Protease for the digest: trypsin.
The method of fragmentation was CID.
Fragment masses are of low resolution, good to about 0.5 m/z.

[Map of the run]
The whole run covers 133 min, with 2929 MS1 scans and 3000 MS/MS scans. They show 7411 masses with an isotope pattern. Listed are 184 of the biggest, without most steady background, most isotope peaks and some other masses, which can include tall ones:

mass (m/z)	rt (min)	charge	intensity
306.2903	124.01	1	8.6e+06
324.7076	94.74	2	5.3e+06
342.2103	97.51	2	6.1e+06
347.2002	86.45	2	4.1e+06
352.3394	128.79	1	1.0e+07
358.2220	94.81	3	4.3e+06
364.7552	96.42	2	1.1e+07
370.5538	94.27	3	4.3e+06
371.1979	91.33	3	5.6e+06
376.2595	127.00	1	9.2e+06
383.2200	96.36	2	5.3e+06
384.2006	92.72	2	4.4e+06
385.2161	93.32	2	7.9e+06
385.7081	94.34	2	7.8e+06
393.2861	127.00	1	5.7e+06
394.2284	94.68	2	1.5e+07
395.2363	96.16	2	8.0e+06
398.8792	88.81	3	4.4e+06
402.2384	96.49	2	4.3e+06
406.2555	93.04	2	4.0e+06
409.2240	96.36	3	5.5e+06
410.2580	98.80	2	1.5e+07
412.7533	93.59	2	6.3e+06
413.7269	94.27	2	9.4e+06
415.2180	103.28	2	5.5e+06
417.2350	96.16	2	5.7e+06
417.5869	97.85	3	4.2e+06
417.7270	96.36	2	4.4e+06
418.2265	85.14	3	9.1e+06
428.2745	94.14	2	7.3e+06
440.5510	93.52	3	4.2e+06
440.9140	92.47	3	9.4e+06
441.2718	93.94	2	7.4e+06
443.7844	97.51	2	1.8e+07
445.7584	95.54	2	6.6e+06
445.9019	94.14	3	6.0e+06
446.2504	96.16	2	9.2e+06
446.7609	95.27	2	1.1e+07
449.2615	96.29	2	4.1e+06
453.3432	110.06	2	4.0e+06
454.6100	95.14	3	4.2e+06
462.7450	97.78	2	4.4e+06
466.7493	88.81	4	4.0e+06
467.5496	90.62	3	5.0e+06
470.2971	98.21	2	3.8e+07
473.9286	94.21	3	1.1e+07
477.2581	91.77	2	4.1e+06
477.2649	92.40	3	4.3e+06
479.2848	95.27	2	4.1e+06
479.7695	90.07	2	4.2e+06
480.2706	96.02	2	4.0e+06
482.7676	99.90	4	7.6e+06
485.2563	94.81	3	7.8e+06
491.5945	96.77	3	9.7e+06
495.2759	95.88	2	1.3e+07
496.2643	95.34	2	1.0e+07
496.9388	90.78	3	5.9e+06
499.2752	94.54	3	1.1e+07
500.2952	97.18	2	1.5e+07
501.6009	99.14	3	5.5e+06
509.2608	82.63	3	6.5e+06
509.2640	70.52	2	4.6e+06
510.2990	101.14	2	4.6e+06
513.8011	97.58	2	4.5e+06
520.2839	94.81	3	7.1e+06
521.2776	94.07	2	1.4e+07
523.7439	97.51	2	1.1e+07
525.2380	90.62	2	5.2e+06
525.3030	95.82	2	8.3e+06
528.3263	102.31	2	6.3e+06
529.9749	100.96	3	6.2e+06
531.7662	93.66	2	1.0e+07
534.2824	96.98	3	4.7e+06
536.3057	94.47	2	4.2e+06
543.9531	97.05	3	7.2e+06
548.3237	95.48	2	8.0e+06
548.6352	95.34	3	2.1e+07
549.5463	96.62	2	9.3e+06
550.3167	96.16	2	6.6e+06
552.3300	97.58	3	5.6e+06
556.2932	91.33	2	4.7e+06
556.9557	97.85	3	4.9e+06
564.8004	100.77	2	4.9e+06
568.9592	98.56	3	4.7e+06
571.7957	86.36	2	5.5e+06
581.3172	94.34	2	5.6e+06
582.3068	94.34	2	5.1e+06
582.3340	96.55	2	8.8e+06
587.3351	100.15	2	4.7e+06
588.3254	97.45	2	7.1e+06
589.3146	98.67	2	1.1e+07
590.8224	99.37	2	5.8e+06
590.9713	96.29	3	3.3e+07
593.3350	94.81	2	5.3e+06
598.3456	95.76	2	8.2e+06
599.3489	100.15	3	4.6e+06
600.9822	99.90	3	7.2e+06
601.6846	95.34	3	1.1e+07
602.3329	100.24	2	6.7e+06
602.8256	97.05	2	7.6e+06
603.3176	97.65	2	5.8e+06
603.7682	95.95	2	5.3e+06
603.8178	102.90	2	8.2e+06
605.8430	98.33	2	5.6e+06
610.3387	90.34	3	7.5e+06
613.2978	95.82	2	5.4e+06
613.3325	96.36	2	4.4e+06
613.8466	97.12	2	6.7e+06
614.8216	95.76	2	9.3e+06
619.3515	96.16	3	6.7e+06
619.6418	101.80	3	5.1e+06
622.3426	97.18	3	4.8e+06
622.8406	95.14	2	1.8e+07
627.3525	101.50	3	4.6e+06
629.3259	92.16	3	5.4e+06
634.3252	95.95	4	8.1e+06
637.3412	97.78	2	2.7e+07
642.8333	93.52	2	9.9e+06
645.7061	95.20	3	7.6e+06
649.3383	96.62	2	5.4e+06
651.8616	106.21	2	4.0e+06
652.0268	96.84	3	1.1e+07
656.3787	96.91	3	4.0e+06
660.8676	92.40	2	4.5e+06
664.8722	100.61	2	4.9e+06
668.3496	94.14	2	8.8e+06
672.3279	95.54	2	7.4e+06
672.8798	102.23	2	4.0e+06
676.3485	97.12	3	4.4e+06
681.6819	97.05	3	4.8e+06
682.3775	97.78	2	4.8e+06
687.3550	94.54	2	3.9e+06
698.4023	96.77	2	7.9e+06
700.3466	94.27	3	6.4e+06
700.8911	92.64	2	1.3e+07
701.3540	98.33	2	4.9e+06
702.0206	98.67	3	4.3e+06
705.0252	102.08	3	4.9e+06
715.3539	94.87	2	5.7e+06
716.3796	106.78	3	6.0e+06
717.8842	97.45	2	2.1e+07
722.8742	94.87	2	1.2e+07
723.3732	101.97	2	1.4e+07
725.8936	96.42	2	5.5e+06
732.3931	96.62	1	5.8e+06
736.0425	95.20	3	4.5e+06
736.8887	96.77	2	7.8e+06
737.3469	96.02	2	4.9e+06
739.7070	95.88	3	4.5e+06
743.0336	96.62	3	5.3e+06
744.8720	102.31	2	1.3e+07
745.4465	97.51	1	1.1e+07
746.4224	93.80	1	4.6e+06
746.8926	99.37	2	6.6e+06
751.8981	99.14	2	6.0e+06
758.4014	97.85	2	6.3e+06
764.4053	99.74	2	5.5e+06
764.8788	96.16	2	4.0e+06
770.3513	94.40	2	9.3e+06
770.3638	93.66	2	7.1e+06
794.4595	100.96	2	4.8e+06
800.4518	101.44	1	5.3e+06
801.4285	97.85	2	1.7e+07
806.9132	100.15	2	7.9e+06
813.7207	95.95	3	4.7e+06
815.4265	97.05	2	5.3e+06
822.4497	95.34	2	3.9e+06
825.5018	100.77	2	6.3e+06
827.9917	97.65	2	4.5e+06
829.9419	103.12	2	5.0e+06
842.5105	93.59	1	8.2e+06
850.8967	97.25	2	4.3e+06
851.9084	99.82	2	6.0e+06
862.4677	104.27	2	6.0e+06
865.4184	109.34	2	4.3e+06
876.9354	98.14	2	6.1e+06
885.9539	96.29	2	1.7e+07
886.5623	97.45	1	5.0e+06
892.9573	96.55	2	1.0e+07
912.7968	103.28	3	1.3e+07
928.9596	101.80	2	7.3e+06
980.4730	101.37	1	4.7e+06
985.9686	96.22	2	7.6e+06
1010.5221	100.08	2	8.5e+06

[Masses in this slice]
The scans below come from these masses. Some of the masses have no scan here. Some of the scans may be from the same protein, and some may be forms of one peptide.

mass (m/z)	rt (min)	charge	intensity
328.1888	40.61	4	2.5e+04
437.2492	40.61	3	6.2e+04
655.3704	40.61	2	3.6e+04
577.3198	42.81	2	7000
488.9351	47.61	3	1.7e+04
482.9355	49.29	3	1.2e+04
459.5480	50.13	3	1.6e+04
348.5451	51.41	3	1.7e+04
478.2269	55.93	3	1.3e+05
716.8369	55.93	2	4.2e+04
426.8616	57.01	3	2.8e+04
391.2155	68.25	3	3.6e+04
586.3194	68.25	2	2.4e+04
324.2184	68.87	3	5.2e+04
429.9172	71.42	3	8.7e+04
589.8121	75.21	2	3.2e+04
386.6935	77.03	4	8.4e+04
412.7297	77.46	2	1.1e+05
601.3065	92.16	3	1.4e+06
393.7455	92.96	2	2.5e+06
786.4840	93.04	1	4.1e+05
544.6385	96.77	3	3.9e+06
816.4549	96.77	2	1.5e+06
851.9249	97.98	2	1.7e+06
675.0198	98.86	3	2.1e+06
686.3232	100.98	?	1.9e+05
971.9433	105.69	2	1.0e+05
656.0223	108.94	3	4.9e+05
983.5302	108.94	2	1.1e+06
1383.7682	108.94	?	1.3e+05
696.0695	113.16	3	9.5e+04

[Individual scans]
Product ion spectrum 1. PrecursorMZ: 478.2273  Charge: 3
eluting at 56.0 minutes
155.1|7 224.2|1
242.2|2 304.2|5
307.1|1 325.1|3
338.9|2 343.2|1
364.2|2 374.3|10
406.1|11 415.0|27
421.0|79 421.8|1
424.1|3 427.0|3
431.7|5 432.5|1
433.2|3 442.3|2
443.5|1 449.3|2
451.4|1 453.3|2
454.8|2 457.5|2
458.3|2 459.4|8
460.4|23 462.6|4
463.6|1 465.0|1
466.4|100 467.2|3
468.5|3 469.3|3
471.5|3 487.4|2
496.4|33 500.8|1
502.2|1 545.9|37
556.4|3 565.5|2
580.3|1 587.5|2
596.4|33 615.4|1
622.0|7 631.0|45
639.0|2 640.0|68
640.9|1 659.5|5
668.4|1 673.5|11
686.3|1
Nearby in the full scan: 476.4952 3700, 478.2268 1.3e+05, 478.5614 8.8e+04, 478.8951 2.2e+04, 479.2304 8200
Proposed peptide: GPSTVEDASREER
Confidence: 99%
Fragment annotation: y2 = 304.2, y3 = 433.2, y6++ = 374.3, y7++ = 431.7, y8++ = 496.4, y9++ = 545.9, y10++ = 596.4, y11++ = 640.0, b2 = 155.1, b5 = 442.3, b11++ = 565.5, b4-H2O = 325.1

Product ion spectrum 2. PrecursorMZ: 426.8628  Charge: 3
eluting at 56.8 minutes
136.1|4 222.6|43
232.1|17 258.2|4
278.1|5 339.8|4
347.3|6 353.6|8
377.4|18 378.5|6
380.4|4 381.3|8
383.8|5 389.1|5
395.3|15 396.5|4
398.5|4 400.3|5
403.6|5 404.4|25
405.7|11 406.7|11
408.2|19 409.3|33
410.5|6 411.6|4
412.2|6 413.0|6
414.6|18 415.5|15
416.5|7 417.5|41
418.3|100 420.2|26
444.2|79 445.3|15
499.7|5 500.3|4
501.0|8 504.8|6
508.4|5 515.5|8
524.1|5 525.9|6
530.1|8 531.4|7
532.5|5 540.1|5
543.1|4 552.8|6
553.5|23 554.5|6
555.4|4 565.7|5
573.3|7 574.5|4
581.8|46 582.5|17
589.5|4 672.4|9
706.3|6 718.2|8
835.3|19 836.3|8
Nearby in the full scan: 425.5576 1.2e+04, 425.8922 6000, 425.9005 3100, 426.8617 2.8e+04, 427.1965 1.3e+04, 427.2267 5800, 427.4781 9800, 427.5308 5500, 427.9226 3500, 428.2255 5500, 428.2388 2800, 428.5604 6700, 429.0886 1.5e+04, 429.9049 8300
Proposed peptide: YDRGDVEPDGR
Confidence: 90%
Fragment annotation: y2 = 232.1, y3 = 347.3, y4 = 444.2, y4++ = 222.6, y5 = 573.3, y6 = 672.4, b6 = 706.3, b7 = 835.3, b7++ = 418.3, b10++ = 552.8, b7-H2O++ = 409.3, y4 isotope = 445.3, b7 isotope = 836.3

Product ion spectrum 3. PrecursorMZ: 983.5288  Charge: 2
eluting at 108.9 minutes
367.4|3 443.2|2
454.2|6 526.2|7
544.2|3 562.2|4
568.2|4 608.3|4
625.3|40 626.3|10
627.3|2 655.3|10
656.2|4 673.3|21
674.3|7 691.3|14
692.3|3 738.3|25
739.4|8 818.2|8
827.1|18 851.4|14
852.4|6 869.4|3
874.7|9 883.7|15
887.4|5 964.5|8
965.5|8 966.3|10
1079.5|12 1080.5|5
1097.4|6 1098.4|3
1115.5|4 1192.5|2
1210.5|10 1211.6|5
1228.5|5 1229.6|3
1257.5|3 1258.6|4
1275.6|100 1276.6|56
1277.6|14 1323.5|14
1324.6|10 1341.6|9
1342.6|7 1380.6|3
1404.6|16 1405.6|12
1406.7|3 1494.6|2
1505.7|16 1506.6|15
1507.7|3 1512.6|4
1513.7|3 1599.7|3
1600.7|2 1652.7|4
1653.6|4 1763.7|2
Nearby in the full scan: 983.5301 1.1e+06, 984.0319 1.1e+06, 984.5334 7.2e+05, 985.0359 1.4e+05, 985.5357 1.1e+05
Proposed peptide: SLLFTEPVDLLIGNSYGK
Confidence: 99%
Fragment annotation: y4 = 454.2, y5 = 568.2, y6 = 625.3, y7 = 738.3, y8 = 851.4, y9 = 964.5, y10 = 1079.5, y12 = 1275.6, y13 = 1404.6, y14 = 1505.7, y15 = 1652.7, y15++ = 827.1, y16++ = 883.7, b5 = 562.2, b6 = 691.3, b8 = 887.4, b10 = 1115.5, b11 = 1228.5, b12 = 1341.6, b14 = 1512.6, b15 = 1599.7, y6-NH3 = 608.3, y12-H2O = 1257.5, y12-NH3 = 1258.6, b4-H2O = 443.2, b5-H2O = 544.2, b6-H2O = 673.3, b8-H2O = 869.4, b10-H2O = 1097.4, b11-H2O = 1210.5, y6 isotope = 626.3, b6 isotope = 692.3, y7 isotope = 739.4, y8 isotope = 852.4, y10 isotope = 1080.5, b10-H2O isotope = 1098.4, b11-H2O isotope = 1211.6, b11 isotope = 1229.6, y12 isotope = 1276.6, b12 isotope = 1342.6, y13 isotope = 1405.6, y14 isotope = 1506.6, b14 isotope = 1513.7, b15 isotope = 1600.7, y15 isotope = 1653.6

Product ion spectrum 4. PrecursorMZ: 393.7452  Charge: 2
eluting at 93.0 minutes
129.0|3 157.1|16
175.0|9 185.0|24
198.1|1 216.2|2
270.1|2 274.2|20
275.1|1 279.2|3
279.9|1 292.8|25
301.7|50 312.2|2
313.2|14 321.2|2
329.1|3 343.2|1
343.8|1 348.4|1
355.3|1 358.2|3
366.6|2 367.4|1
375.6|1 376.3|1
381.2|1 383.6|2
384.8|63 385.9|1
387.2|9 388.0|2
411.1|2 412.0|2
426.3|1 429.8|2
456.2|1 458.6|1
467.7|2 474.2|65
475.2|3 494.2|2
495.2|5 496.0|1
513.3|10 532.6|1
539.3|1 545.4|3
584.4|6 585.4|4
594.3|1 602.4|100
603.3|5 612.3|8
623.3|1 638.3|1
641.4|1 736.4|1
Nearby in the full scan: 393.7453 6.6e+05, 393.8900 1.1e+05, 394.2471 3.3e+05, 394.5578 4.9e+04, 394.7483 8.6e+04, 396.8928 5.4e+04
Proposed peptide: ALQSLVR
Confidence: 99%
Fragment annotation: y1 = 175.0, y2 = 274.2, y3 = 387.2, y4 = 474.2, y5 = 602.4, y5++ = 301.7, y6++ = 358.2, b2 = 185.0, b3 = 313.2, b5 = 513.3, b6 = 612.3, y5-H2O++ = 292.8, b5-H2O = 495.2, a2 or y1-H2O = 157.1, prec-H2O++ = 384.8, y4 isotope = 475.2, b5-H2O isotope = 496.0, y5 isotope = 603.3

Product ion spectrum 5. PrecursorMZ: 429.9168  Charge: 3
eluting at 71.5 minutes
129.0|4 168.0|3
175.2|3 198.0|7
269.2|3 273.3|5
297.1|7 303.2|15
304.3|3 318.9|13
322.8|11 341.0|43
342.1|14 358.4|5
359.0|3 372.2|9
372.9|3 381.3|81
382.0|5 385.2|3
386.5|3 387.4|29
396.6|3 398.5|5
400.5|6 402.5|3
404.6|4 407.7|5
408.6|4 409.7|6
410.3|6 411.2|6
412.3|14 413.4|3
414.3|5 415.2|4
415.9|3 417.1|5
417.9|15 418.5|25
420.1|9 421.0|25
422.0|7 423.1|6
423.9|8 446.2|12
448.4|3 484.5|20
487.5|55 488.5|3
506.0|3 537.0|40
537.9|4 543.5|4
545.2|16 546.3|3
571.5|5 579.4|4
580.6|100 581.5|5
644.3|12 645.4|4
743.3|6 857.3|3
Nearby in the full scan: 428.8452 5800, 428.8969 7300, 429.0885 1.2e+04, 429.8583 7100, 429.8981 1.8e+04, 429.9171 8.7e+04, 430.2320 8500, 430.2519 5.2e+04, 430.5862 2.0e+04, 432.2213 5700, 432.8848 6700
Proposed peptide: GASVINTVKDKR
Confidence: 99%
Fragment annotation: y1 = 175.2, y2 = 303.2, y3 = 418.5, y8++ = 487.5, y9++ = 537.0, y10++ = 580.6, y10+++ = 387.4, b2 = 129.0, b5-H2O = 410.3, b10-H2O++ = 484.5, b11+++ or b8++ = 372.2

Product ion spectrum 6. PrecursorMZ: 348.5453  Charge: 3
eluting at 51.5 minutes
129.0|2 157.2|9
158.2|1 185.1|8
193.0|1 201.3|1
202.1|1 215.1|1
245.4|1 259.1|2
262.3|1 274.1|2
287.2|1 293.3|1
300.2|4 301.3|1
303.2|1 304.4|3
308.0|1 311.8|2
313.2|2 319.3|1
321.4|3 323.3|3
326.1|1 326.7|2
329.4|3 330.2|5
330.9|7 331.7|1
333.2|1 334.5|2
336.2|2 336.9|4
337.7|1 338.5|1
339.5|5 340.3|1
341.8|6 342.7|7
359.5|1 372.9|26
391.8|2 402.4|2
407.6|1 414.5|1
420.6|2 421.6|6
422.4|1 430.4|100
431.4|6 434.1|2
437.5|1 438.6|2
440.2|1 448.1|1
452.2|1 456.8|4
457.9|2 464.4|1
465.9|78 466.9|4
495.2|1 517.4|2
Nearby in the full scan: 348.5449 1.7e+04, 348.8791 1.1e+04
Proposed peptide: LADVKDKVR
Confidence: 99%
Fragment annotation: y5++ = 323.3, y6++ = 372.9, y7++ = 430.4, y8++ = 465.9, b2 = 185.1, b3 = 300.2, a2 or y1-H2O = 157.2

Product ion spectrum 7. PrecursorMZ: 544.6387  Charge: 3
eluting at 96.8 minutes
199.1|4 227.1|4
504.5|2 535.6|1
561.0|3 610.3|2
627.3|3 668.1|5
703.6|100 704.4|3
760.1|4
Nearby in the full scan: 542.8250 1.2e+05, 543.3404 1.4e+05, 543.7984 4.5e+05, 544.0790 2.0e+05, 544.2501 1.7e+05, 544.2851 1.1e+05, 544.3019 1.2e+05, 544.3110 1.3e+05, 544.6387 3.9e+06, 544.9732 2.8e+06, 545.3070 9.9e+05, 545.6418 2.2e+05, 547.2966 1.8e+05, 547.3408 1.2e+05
Proposed peptide: LIADVLSQYPDKAAK
Confidence: 90%
Fragment annotation: y10++ = 561.0, y12++ = 668.1, y13++ = 703.6, y14++ = 760.1, b2 = 227.1, a2 = 199.1

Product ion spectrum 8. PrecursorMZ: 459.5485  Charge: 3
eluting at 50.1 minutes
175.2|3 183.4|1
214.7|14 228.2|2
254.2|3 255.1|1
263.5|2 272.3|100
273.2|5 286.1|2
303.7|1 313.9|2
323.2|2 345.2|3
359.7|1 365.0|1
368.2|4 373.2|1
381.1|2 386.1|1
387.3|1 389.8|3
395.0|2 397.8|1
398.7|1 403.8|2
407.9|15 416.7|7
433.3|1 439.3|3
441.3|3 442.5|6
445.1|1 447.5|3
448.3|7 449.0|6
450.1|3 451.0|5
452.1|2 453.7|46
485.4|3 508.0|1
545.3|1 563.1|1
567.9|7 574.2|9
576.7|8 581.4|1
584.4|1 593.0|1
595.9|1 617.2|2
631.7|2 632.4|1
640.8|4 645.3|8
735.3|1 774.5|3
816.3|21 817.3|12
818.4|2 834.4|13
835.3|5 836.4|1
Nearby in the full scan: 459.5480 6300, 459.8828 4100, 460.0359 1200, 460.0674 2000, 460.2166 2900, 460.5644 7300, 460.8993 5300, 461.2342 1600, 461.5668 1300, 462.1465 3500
Proposed peptide: EGGFGDRDDRPR
Confidence: 99%
Fragment annotation: y1 = 175.2, y2 = 272.3, y3++ = 214.7, y6++ = 407.9, b5 = 448.3, b8 = 834.4, y2-H2O = 254.2, b8-H2O = 816.3, prec-H2O+++ = 453.7, b8-H2O isotope = 817.3, b8 isotope = 835.3

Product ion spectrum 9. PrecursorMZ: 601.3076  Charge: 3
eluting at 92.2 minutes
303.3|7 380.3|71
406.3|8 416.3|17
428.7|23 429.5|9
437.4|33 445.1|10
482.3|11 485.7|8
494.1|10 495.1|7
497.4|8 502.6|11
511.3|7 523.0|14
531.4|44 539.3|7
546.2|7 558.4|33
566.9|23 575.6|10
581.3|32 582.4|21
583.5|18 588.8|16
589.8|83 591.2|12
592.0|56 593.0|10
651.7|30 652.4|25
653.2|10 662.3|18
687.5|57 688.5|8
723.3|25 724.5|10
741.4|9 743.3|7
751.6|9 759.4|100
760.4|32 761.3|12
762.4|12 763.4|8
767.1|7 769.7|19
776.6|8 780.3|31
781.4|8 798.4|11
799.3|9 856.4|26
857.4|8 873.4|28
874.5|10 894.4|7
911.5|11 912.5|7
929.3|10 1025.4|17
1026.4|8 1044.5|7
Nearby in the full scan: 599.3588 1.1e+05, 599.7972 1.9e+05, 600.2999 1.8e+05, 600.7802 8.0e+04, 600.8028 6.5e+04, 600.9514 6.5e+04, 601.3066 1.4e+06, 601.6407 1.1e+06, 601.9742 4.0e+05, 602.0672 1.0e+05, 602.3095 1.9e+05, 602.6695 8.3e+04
Proposed peptide: EGNKAVAAGMNPMDLKR
Confidence: 99%
Fragment annotation: y2 = 303.3, y3 = 416.3, y5 = 662.3, y6 = 759.4, y6++ = 380.3, y7 = 873.4, y7++ = 437.4, y8++ = 502.6, y10++ = 566.9, y12++ = 651.7, y13++ = 687.5, y14++ = 751.6, y15+++ = 539.3, b9 = 798.4, y7-NH3 = 856.4, y9-NH3 = 1044.5, b5-H2O = 482.3, b6-H2O = 581.3, b8-H2O = 723.3, b11-H2O = 1025.4, y4 or y9++ = 531.4, b8-H2O isotope = 724.5, y6 isotope = 760.4, y7-NH3 isotope = 857.4, y7 isotope = 874.5

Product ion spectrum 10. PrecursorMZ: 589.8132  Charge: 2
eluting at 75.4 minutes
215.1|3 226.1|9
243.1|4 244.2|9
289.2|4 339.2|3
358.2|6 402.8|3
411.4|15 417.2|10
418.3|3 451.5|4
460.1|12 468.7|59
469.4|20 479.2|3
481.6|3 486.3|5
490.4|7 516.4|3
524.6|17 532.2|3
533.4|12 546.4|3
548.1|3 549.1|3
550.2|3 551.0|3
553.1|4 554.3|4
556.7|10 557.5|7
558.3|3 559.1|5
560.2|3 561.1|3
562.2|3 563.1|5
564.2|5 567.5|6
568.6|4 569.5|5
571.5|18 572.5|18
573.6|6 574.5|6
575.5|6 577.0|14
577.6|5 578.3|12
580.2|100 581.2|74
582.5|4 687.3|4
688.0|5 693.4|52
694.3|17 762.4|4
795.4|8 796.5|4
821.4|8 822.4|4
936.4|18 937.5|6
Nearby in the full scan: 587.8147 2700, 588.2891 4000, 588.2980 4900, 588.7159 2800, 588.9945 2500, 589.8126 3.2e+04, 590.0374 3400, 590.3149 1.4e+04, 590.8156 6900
Proposed peptide: IEDKLYQNR
Confidence: 99%
Fragment annotation: y2 = 289.2, y3 = 417.2, y4 = 580.2, y5 = 693.4, y6 = 821.4, y6++ = 411.4, y7 = 936.4, y7++ = 468.7, y8++ = 533.4, b2 = 243.1, b3 = 358.2, b4 = 486.3, b6 = 762.4, a2 = 215.1, y3 isotope = 418.3, y5 isotope = 694.3, y6 isotope = 822.4, y7 isotope = 937.5

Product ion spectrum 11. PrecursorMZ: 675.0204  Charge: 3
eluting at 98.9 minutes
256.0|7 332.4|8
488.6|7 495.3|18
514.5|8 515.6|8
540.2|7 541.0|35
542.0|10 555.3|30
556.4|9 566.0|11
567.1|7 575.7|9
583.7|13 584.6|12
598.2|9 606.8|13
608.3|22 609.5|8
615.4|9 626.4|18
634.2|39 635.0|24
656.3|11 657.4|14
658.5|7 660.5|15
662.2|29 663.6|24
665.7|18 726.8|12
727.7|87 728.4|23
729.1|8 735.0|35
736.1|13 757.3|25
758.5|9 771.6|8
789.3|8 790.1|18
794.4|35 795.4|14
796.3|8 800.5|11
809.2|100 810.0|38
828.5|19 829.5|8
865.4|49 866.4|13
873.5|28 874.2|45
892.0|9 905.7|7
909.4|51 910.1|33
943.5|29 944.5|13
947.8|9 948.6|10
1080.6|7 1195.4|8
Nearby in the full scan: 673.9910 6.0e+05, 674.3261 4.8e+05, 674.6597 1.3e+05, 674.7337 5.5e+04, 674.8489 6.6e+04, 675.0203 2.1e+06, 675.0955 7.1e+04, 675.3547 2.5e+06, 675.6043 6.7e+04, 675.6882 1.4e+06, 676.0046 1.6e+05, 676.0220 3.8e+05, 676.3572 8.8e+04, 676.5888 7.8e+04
Proposed peptide: GRLIDAMADSQAWLYGKK
Confidence: 99%
Fragment annotation: y3 = 332.4, y4 = 495.3, y5 = 608.3, y6 = 794.4, y7 = 865.4, y9 = 1080.6, y9++ = 541.0, y11++ = 634.2, y13++ = 735.0, y16++ = 905.7, y17+++ = 656.3, b5 = 555.3, b6 = 626.4, b7 = 757.3, b8 = 828.5, b9 = 943.5, b12++ = 615.4, y10++ or y16-H2O+++ = 598.2, b5 isotope = 556.4, y5 isotope = 609.5, b7 isotope = 758.5, y6 isotope = 795.4, b8 isotope = 829.5, y7 isotope = 866.4, b9 isotope = 944.5

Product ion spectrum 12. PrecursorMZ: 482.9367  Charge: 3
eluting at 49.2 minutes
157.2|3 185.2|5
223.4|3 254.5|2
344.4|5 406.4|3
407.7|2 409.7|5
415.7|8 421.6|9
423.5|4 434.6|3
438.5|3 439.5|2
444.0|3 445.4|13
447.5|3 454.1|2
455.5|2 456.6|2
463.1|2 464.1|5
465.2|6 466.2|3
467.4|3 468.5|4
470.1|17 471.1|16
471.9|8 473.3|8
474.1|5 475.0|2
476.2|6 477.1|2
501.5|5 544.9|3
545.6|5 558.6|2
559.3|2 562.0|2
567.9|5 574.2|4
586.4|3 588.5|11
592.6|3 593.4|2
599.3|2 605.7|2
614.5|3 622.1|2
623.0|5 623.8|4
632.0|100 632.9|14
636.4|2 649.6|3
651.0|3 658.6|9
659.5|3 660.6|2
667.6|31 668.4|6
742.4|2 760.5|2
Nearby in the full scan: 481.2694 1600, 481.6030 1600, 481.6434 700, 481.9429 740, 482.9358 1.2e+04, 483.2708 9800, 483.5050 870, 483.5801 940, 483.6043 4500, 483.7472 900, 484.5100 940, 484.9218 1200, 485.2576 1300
Proposed peptide: IASSSGKEIEAARK
Confidence: 99%
Fragment annotation: y4 = 445.4, y5 = 574.2, y11++ = 588.5, y12++ = 632.0, y12+++ = 421.6, y13++ = 667.6, b2 = 185.2, y13-H2O++ = 658.6, a2 = 157.2

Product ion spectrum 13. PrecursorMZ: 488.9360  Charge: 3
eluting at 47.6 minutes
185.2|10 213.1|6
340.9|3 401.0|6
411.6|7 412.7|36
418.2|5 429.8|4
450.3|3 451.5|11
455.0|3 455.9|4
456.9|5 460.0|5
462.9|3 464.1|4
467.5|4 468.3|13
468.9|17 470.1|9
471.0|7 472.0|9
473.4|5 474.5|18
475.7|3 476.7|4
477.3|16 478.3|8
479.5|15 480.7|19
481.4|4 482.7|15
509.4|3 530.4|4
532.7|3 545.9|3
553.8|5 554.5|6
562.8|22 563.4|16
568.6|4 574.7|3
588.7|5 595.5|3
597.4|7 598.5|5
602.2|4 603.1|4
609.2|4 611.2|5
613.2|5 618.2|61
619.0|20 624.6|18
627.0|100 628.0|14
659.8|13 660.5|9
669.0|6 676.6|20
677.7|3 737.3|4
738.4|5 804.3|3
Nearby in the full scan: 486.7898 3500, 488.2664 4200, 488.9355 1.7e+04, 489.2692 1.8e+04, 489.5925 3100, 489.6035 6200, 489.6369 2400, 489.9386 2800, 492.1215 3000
Proposed peptide: LVQHERGDQLAAK
Confidence: 99%
Fragment annotation: y5 = 530.4, y8++ = 429.8, y10++ = 562.8, y11++ = 627.0, y12++ = 676.6, y12+++ = 451.5, b2 = 213.1, b8++ = 468.3, b11++ = 624.6, b12++ = 659.8, a2 = 185.2, y11-H2O++ or y11-NH3++ = 618.2

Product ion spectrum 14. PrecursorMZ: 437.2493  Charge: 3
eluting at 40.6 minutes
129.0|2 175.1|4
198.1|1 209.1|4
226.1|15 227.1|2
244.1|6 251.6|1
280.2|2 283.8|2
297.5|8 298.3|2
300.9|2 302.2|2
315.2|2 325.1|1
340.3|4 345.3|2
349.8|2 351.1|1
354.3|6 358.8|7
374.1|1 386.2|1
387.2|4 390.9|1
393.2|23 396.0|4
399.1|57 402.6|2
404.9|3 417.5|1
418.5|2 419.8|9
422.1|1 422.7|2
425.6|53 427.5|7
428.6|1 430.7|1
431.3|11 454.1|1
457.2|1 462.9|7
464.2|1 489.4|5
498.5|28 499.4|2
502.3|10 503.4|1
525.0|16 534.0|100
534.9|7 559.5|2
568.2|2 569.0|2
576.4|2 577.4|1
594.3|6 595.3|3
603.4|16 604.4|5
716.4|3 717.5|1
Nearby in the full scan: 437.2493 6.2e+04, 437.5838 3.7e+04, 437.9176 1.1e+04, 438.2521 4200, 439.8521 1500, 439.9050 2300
Proposed peptide: DKAAAHLTAGAKR
Confidence: 99%
Fragment annotation: y1 = 175.1, y5 = 502.3, y6 = 603.4, y7 = 716.4, y7++ = 358.8, y8++ = 427.5, y9++ = 462.9, y10++ = 498.5, y11++ = 534.0, y12+++ = 399.1, b2 = 244.1, b3 = 315.2, b6 = 594.3, b6++ = 297.5, b7++ = 354.3, b8++ = 404.9, b12++ = 568.2, y11-H2O++ = 525.0, b2-H2O = 226.1, y12-H2O+++ or y12-NH3+++ = 393.2, y5 isotope = 503.4, b6 isotope = 595.3, y6 isotope = 604.4, y7 isotope = 717.5

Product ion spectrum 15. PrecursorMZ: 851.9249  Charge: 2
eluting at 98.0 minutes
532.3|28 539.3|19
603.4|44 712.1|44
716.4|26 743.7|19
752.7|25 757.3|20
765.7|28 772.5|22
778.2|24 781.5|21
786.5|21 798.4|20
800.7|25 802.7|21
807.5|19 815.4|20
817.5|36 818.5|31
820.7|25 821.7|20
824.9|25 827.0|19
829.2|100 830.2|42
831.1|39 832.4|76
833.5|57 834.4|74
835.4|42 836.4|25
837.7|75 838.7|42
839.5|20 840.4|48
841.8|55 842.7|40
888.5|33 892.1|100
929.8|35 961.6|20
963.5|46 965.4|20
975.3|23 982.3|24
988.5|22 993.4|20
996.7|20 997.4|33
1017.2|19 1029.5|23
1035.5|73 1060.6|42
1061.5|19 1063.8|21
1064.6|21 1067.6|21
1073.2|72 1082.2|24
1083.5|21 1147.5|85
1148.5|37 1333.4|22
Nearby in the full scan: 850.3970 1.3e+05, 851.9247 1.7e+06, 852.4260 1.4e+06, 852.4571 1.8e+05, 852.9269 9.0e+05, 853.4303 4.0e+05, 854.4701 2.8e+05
Proposed peptide: VVGNWSGDATLAEVER
Confidence: 99%
Fragment annotation: y4 = 532.3, y5 = 603.4, y6 = 716.4, y7 = 817.5, y8 = 888.5, y10 = 1060.6, y11 = 1147.5, y15++ = 802.7, b8 = 815.4, b5-NH3 = 539.3, b8-NH3 = 798.4, b11-NH3 = 1083.5, y10 isotope = 1061.5, y11 isotope = 1148.5

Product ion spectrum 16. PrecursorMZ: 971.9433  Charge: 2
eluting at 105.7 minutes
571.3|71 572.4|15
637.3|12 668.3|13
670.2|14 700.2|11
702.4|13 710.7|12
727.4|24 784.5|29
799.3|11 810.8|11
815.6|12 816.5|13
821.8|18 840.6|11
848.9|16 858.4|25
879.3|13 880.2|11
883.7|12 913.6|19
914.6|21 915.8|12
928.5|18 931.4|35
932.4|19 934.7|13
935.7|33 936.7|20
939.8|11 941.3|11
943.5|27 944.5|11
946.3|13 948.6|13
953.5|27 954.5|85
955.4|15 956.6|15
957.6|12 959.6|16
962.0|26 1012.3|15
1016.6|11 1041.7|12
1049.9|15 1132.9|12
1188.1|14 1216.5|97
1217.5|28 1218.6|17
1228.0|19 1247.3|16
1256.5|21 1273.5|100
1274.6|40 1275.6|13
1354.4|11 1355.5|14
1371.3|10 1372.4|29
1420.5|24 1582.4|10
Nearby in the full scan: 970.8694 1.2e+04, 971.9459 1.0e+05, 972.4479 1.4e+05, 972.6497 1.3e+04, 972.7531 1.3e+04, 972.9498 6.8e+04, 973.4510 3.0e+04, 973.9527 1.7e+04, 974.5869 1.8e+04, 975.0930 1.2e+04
Proposed peptide: FVEFFGPGMDNMPLADR
Confidence: 99%
Fragment annotation: y5 = 571.3, y6 = 702.4, y7 = 816.5, y8 = 931.4, y11 = 1216.5, y12 = 1273.5, y12++ = 637.3, y13 = 1420.5, y13++ = 710.7, y14++ = 784.5, y15++ = 848.9, b5 = 670.2, b6 = 727.4, b9 = 1012.3, b12 = 1372.4, y7-NH3 = 799.3, y12-NH3 = 1256.5, b12-NH3 = 1355.5, y5 isotope = 572.4, y8 isotope = 932.4, y11 isotope = 1217.5, y12 isotope = 1274.6

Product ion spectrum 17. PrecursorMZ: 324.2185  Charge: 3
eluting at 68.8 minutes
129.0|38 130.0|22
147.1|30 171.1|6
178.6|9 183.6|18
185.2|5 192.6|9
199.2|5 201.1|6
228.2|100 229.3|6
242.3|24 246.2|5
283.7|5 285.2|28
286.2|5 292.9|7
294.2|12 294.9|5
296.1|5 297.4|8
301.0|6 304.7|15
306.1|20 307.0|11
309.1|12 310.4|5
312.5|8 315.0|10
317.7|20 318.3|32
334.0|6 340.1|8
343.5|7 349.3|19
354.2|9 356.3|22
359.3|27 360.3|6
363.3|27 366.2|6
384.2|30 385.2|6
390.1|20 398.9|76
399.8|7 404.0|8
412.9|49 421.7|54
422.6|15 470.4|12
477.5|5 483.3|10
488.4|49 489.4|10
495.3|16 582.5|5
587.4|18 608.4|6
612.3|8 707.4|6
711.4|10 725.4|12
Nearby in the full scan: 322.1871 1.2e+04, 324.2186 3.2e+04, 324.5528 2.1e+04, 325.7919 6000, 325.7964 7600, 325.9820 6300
Proposed peptide: RKVVELVK
Confidence: 99%
Fragment annotation: y1 = 147.1, y2 = 246.2, y3 = 359.3, y4 = 488.4, y5 = 587.4, y5++ = 294.2, b2 = 285.2, b3 = 384.2, b3++ = 192.6, b4 = 483.3, b4++ = 242.3, b5 = 612.3, b6 = 725.4, b6++ = 363.3, b7++ = 412.9, y2-H2O = 228.2, y7-H2O++ = 398.9, b3-H2O = 366.2, b6-H2O++ = 354.2, a3 = 356.3, a1 or y1-H2O = 129.0, prec-H2O+++ = 318.3, y3 isotope = 360.3, b3 isotope = 385.2, y4 isotope = 489.4

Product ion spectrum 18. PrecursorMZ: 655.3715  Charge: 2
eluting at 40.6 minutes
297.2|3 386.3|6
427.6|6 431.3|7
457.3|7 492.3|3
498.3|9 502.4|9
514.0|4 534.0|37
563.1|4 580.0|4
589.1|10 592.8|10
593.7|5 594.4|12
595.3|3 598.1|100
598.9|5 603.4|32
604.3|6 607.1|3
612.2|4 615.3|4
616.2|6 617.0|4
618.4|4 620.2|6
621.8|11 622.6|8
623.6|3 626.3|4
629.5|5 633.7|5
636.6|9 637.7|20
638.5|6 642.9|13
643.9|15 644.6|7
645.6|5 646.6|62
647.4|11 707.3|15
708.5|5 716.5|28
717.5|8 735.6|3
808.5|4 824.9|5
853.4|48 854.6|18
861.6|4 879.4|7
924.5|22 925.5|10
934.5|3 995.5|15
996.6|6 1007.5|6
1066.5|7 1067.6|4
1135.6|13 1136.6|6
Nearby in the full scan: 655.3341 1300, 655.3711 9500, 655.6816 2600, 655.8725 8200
Same neutral mass as scan 14, in a different charge state and at about the same time. Recurring here: scan 14's b6, y5, y6, y7, y10++ and y11++.
Proposed peptide: DKAAAHLTAGAKR
Confidence: 99%
Fragment annotation: y4 = 431.3, y5 = 502.4, y6 = 603.4, y7 = 716.5, y8 = 853.4, y9 = 924.5, y10 = 995.5, y10++ = 498.3, y11 = 1066.5, y11++ = 534.0, y12++ = 598.1, b4 = 386.3, b5 = 457.3, b6 = 594.4, b7 = 707.3, b8 = 808.5, b9 = 879.4, b11 = 1007.5, b12 = 1135.6, b3-H2O = 297.2, prec-H2O++ = 646.6, b6 isotope = 595.3, y6 isotope = 604.3, b7 isotope = 708.5, y7 isotope = 717.5, y8 isotope = 854.6, y9 isotope = 925.5, y10 isotope = 996.6, y11 isotope = 1067.6, b12 isotope = 1136.6

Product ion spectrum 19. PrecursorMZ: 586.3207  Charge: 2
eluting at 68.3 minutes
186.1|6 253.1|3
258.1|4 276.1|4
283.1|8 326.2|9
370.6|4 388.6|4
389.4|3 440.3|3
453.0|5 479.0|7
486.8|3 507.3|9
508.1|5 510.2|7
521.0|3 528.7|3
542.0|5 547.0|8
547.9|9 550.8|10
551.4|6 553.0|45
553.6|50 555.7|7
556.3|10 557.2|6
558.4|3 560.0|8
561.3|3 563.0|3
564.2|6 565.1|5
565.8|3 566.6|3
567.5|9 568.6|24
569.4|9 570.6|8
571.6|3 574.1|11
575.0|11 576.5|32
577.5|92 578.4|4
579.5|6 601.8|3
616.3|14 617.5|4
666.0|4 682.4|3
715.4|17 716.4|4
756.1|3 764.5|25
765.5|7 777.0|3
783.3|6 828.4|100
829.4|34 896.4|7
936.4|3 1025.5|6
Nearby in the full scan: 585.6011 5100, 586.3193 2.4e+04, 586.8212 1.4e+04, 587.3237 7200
Proposed peptide: ASGKPDNIIEK
Confidence: 99%
Fragment annotation: y2 = 276.1, y5 = 616.3, y7 = 828.4, y9++ = 507.3, y10++ = 550.8, b6 = 556.3, b8 = 783.3, b9 = 896.4, b10 = 1025.5, y2-H2O = 258.1, b4-H2O = 326.2, prec-H2O++ = 577.5, y5 isotope = 617.5, y7 isotope = 829.4

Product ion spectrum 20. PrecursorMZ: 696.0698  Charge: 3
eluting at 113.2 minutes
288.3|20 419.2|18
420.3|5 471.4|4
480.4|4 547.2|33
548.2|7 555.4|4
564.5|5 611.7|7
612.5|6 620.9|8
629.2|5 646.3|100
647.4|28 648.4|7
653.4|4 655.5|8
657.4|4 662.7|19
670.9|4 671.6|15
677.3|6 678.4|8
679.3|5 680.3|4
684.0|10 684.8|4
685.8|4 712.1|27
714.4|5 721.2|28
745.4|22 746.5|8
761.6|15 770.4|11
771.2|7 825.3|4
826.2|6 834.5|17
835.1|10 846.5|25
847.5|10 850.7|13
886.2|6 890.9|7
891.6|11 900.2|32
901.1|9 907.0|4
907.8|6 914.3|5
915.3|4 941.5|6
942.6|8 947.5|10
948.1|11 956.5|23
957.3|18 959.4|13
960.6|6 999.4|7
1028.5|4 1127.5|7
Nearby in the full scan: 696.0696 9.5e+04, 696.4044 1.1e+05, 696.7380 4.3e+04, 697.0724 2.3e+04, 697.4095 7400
Proposed peptide: LKEGVTATDLVLTVVQMLR
Confidence: 99%
Fragment annotation: y2 = 288.3, y3 = 419.2, y4 = 547.2, y5 = 646.3, y6 = 745.4, y7 = 846.5, y8 = 959.4, y8++ = 480.4, b10 = 1028.5, b11 = 1127.5, b11++ = 564.5, b12++ = 620.9, b13++ = 671.6, b15++ = 770.4, b16++ = 834.5, b17++ = 900.2, b18++ = 956.5, y8-H2O = 941.5, y8-NH3 = 942.6, b14-H2O++ = 712.1, b15-H2O++ = 761.6, b18-H2O++ = 947.5, b14++ or y13-H2O++ = 721.2, y3 isotope = 420.3, y4 isotope = 548.2, y5 isotope = 647.4, y6 isotope = 746.5, y7 isotope = 847.5, y8 isotope = 960.6

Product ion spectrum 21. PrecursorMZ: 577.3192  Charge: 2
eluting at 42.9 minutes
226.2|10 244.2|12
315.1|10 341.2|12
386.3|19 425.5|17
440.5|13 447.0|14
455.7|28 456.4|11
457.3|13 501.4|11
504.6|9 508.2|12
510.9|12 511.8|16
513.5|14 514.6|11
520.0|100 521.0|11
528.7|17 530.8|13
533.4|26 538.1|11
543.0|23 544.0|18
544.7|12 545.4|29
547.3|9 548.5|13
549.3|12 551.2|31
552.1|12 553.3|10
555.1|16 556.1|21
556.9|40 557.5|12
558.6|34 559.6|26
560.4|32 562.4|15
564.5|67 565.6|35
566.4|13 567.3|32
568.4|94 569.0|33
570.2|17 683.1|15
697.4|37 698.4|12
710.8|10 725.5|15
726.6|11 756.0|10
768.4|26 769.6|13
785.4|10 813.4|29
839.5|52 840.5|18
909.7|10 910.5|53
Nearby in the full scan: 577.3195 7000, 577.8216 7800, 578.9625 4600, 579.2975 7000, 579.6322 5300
Relative to scan 14, this peptide measures about 156.10 Da lighter. The peaks in common include scan 14's b2 and b3. Moved by the same mass: scan 14's y7 to 560.4 (y6 here).
Proposed peptide: DKAAAHLTAGAK
Confidence: 99%
Fragment annotation: y6 = 560.4, y7 = 697.4, y8 = 768.4, y9 = 839.5, y10 = 910.5, y11++ = 520.0, b2 = 244.2, b3 = 315.1, b4 = 386.3, b5 = 457.3, b2-H2O = 226.2, prec-H2O++ = 568.4, y7 isotope = 698.4, y9 isotope = 840.5

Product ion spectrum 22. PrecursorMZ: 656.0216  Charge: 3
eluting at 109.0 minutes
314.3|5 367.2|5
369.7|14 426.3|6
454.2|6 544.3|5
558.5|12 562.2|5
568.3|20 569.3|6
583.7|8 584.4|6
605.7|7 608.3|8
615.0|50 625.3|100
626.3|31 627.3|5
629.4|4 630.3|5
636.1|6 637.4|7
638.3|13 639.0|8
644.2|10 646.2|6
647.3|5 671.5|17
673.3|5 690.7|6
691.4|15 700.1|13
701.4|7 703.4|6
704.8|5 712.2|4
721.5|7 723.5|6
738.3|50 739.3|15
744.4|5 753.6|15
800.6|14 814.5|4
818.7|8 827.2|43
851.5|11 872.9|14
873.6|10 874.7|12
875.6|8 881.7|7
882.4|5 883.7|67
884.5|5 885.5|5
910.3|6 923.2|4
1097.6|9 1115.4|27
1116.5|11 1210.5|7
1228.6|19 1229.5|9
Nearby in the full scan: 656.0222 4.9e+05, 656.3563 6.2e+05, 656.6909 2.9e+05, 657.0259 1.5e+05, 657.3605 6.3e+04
Same neutral mass as scan 3, in a different charge state and at about the same time. The peaks in common include that scan's b11, y4, y5, y6, y7, y8, y15++ and y16++.
Proposed peptide: SLLFTEPVDLLIGNSYGK
Confidence: 99%
Fragment annotation: y3 = 367.2, y4 = 454.2, y5 = 568.3, y6 = 625.3, y7 = 738.3, y7++ = 369.7, y8 = 851.5, y8++ = 426.3, y12++ = 638.3, y14++ = 753.6, y15++ = 827.2, y16++ = 883.7, b3 = 314.3, b5 = 562.2, b6 = 691.4, b10 = 1115.4, b10++ = 558.5, b11 = 1228.6, b11++ = 615.0, b12++ = 671.5, b13++ = 700.1, b15++ = 800.6, y6-NH3 = 608.3, y14-H2O++ = 744.4, y16-H2O++ = 874.7, b5-H2O = 544.3, b6-H2O = 673.3, b10-H2O = 1097.6, b16-H2O++ = 872.9, y5 isotope = 569.3, y6 isotope = 626.3, y7 isotope = 739.3, b10 isotope = 1116.5, b11 isotope = 1229.5

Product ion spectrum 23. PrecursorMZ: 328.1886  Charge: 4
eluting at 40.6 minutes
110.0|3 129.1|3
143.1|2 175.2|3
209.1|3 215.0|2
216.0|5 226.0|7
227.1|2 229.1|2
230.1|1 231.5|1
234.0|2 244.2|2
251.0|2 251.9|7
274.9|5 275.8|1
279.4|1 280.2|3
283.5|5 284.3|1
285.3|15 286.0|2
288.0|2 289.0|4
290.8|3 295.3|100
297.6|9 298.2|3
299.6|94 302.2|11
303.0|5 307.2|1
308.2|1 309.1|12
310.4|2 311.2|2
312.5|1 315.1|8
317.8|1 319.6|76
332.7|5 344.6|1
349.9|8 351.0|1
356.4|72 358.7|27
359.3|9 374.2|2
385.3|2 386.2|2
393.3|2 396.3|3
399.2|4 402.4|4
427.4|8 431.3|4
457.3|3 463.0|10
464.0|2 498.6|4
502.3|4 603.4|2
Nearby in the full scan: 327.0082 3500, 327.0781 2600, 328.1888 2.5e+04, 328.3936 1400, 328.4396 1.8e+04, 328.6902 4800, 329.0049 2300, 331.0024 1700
Same neutral mass as scan 14, at another charge and at about the same time. Shared peaks include that scan's b3, b6++, y1, y5, y7++, y8++ and y9++.
Proposed peptide: DKAAAHLTAGAKR
Confidence: 99%
Fragment annotation: y1 = 175.2, y5 = 502.3, y6++ = 302.2, y7++ = 358.7, y8++ = 427.4, y9++ = 463.0, y9+++ = 309.1, y11+++ = 356.4, b3 = 315.1, b5 = 457.3, b6++ = 297.6, y7-H2O++ = 349.9, b2-H2O = 226.0, y8+++ or y2-H2O = 285.3, imm. H = 110.0

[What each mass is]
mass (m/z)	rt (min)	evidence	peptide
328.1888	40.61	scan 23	DKAAAHLTAGAKR
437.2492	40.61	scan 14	DKAAAHLTAGAKR
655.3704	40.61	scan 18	DKAAAHLTAGAKR
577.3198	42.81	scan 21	DKAAAHLTAGAK
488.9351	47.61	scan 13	LVQHERGDQLAAK
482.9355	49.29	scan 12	IASSSGKEIEAARK
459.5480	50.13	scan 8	EGGFGDRDDRPR
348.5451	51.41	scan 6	LADVKDKVR
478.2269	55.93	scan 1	GPSTVEDASREER
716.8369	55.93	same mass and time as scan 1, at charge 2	GPSTVEDASREER
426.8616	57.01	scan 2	YDRGDVEPDGR
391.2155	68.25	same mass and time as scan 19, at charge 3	ASGKPDNIIEK
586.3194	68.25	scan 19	ASGKPDNIIEK
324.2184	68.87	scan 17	RKVVELVK
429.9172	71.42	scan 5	GASVINTVKDKR
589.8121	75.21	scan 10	IEDKLYQNR
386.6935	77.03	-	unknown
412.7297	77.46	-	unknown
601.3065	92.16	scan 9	EGNKAVAAGMNPMDLKR
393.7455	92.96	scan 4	ALQSLVR
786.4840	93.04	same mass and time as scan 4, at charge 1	ALQSLVR
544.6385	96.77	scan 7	LIADVLSQYPDKAAK
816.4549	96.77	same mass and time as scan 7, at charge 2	LIADVLSQYPDKAAK
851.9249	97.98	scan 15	VVGNWSGDATLAEVER
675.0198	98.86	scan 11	GRLIDAMADSQAWLYGKK
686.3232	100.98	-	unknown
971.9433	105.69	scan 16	FVEFFGPGMDNMPLADR
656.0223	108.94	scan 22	SLLFTEPVDLLIGNSYGK
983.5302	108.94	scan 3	SLLFTEPVDLLIGNSYGK
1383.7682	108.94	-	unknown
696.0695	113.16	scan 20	LKEGVTATDLVLTVVQMLR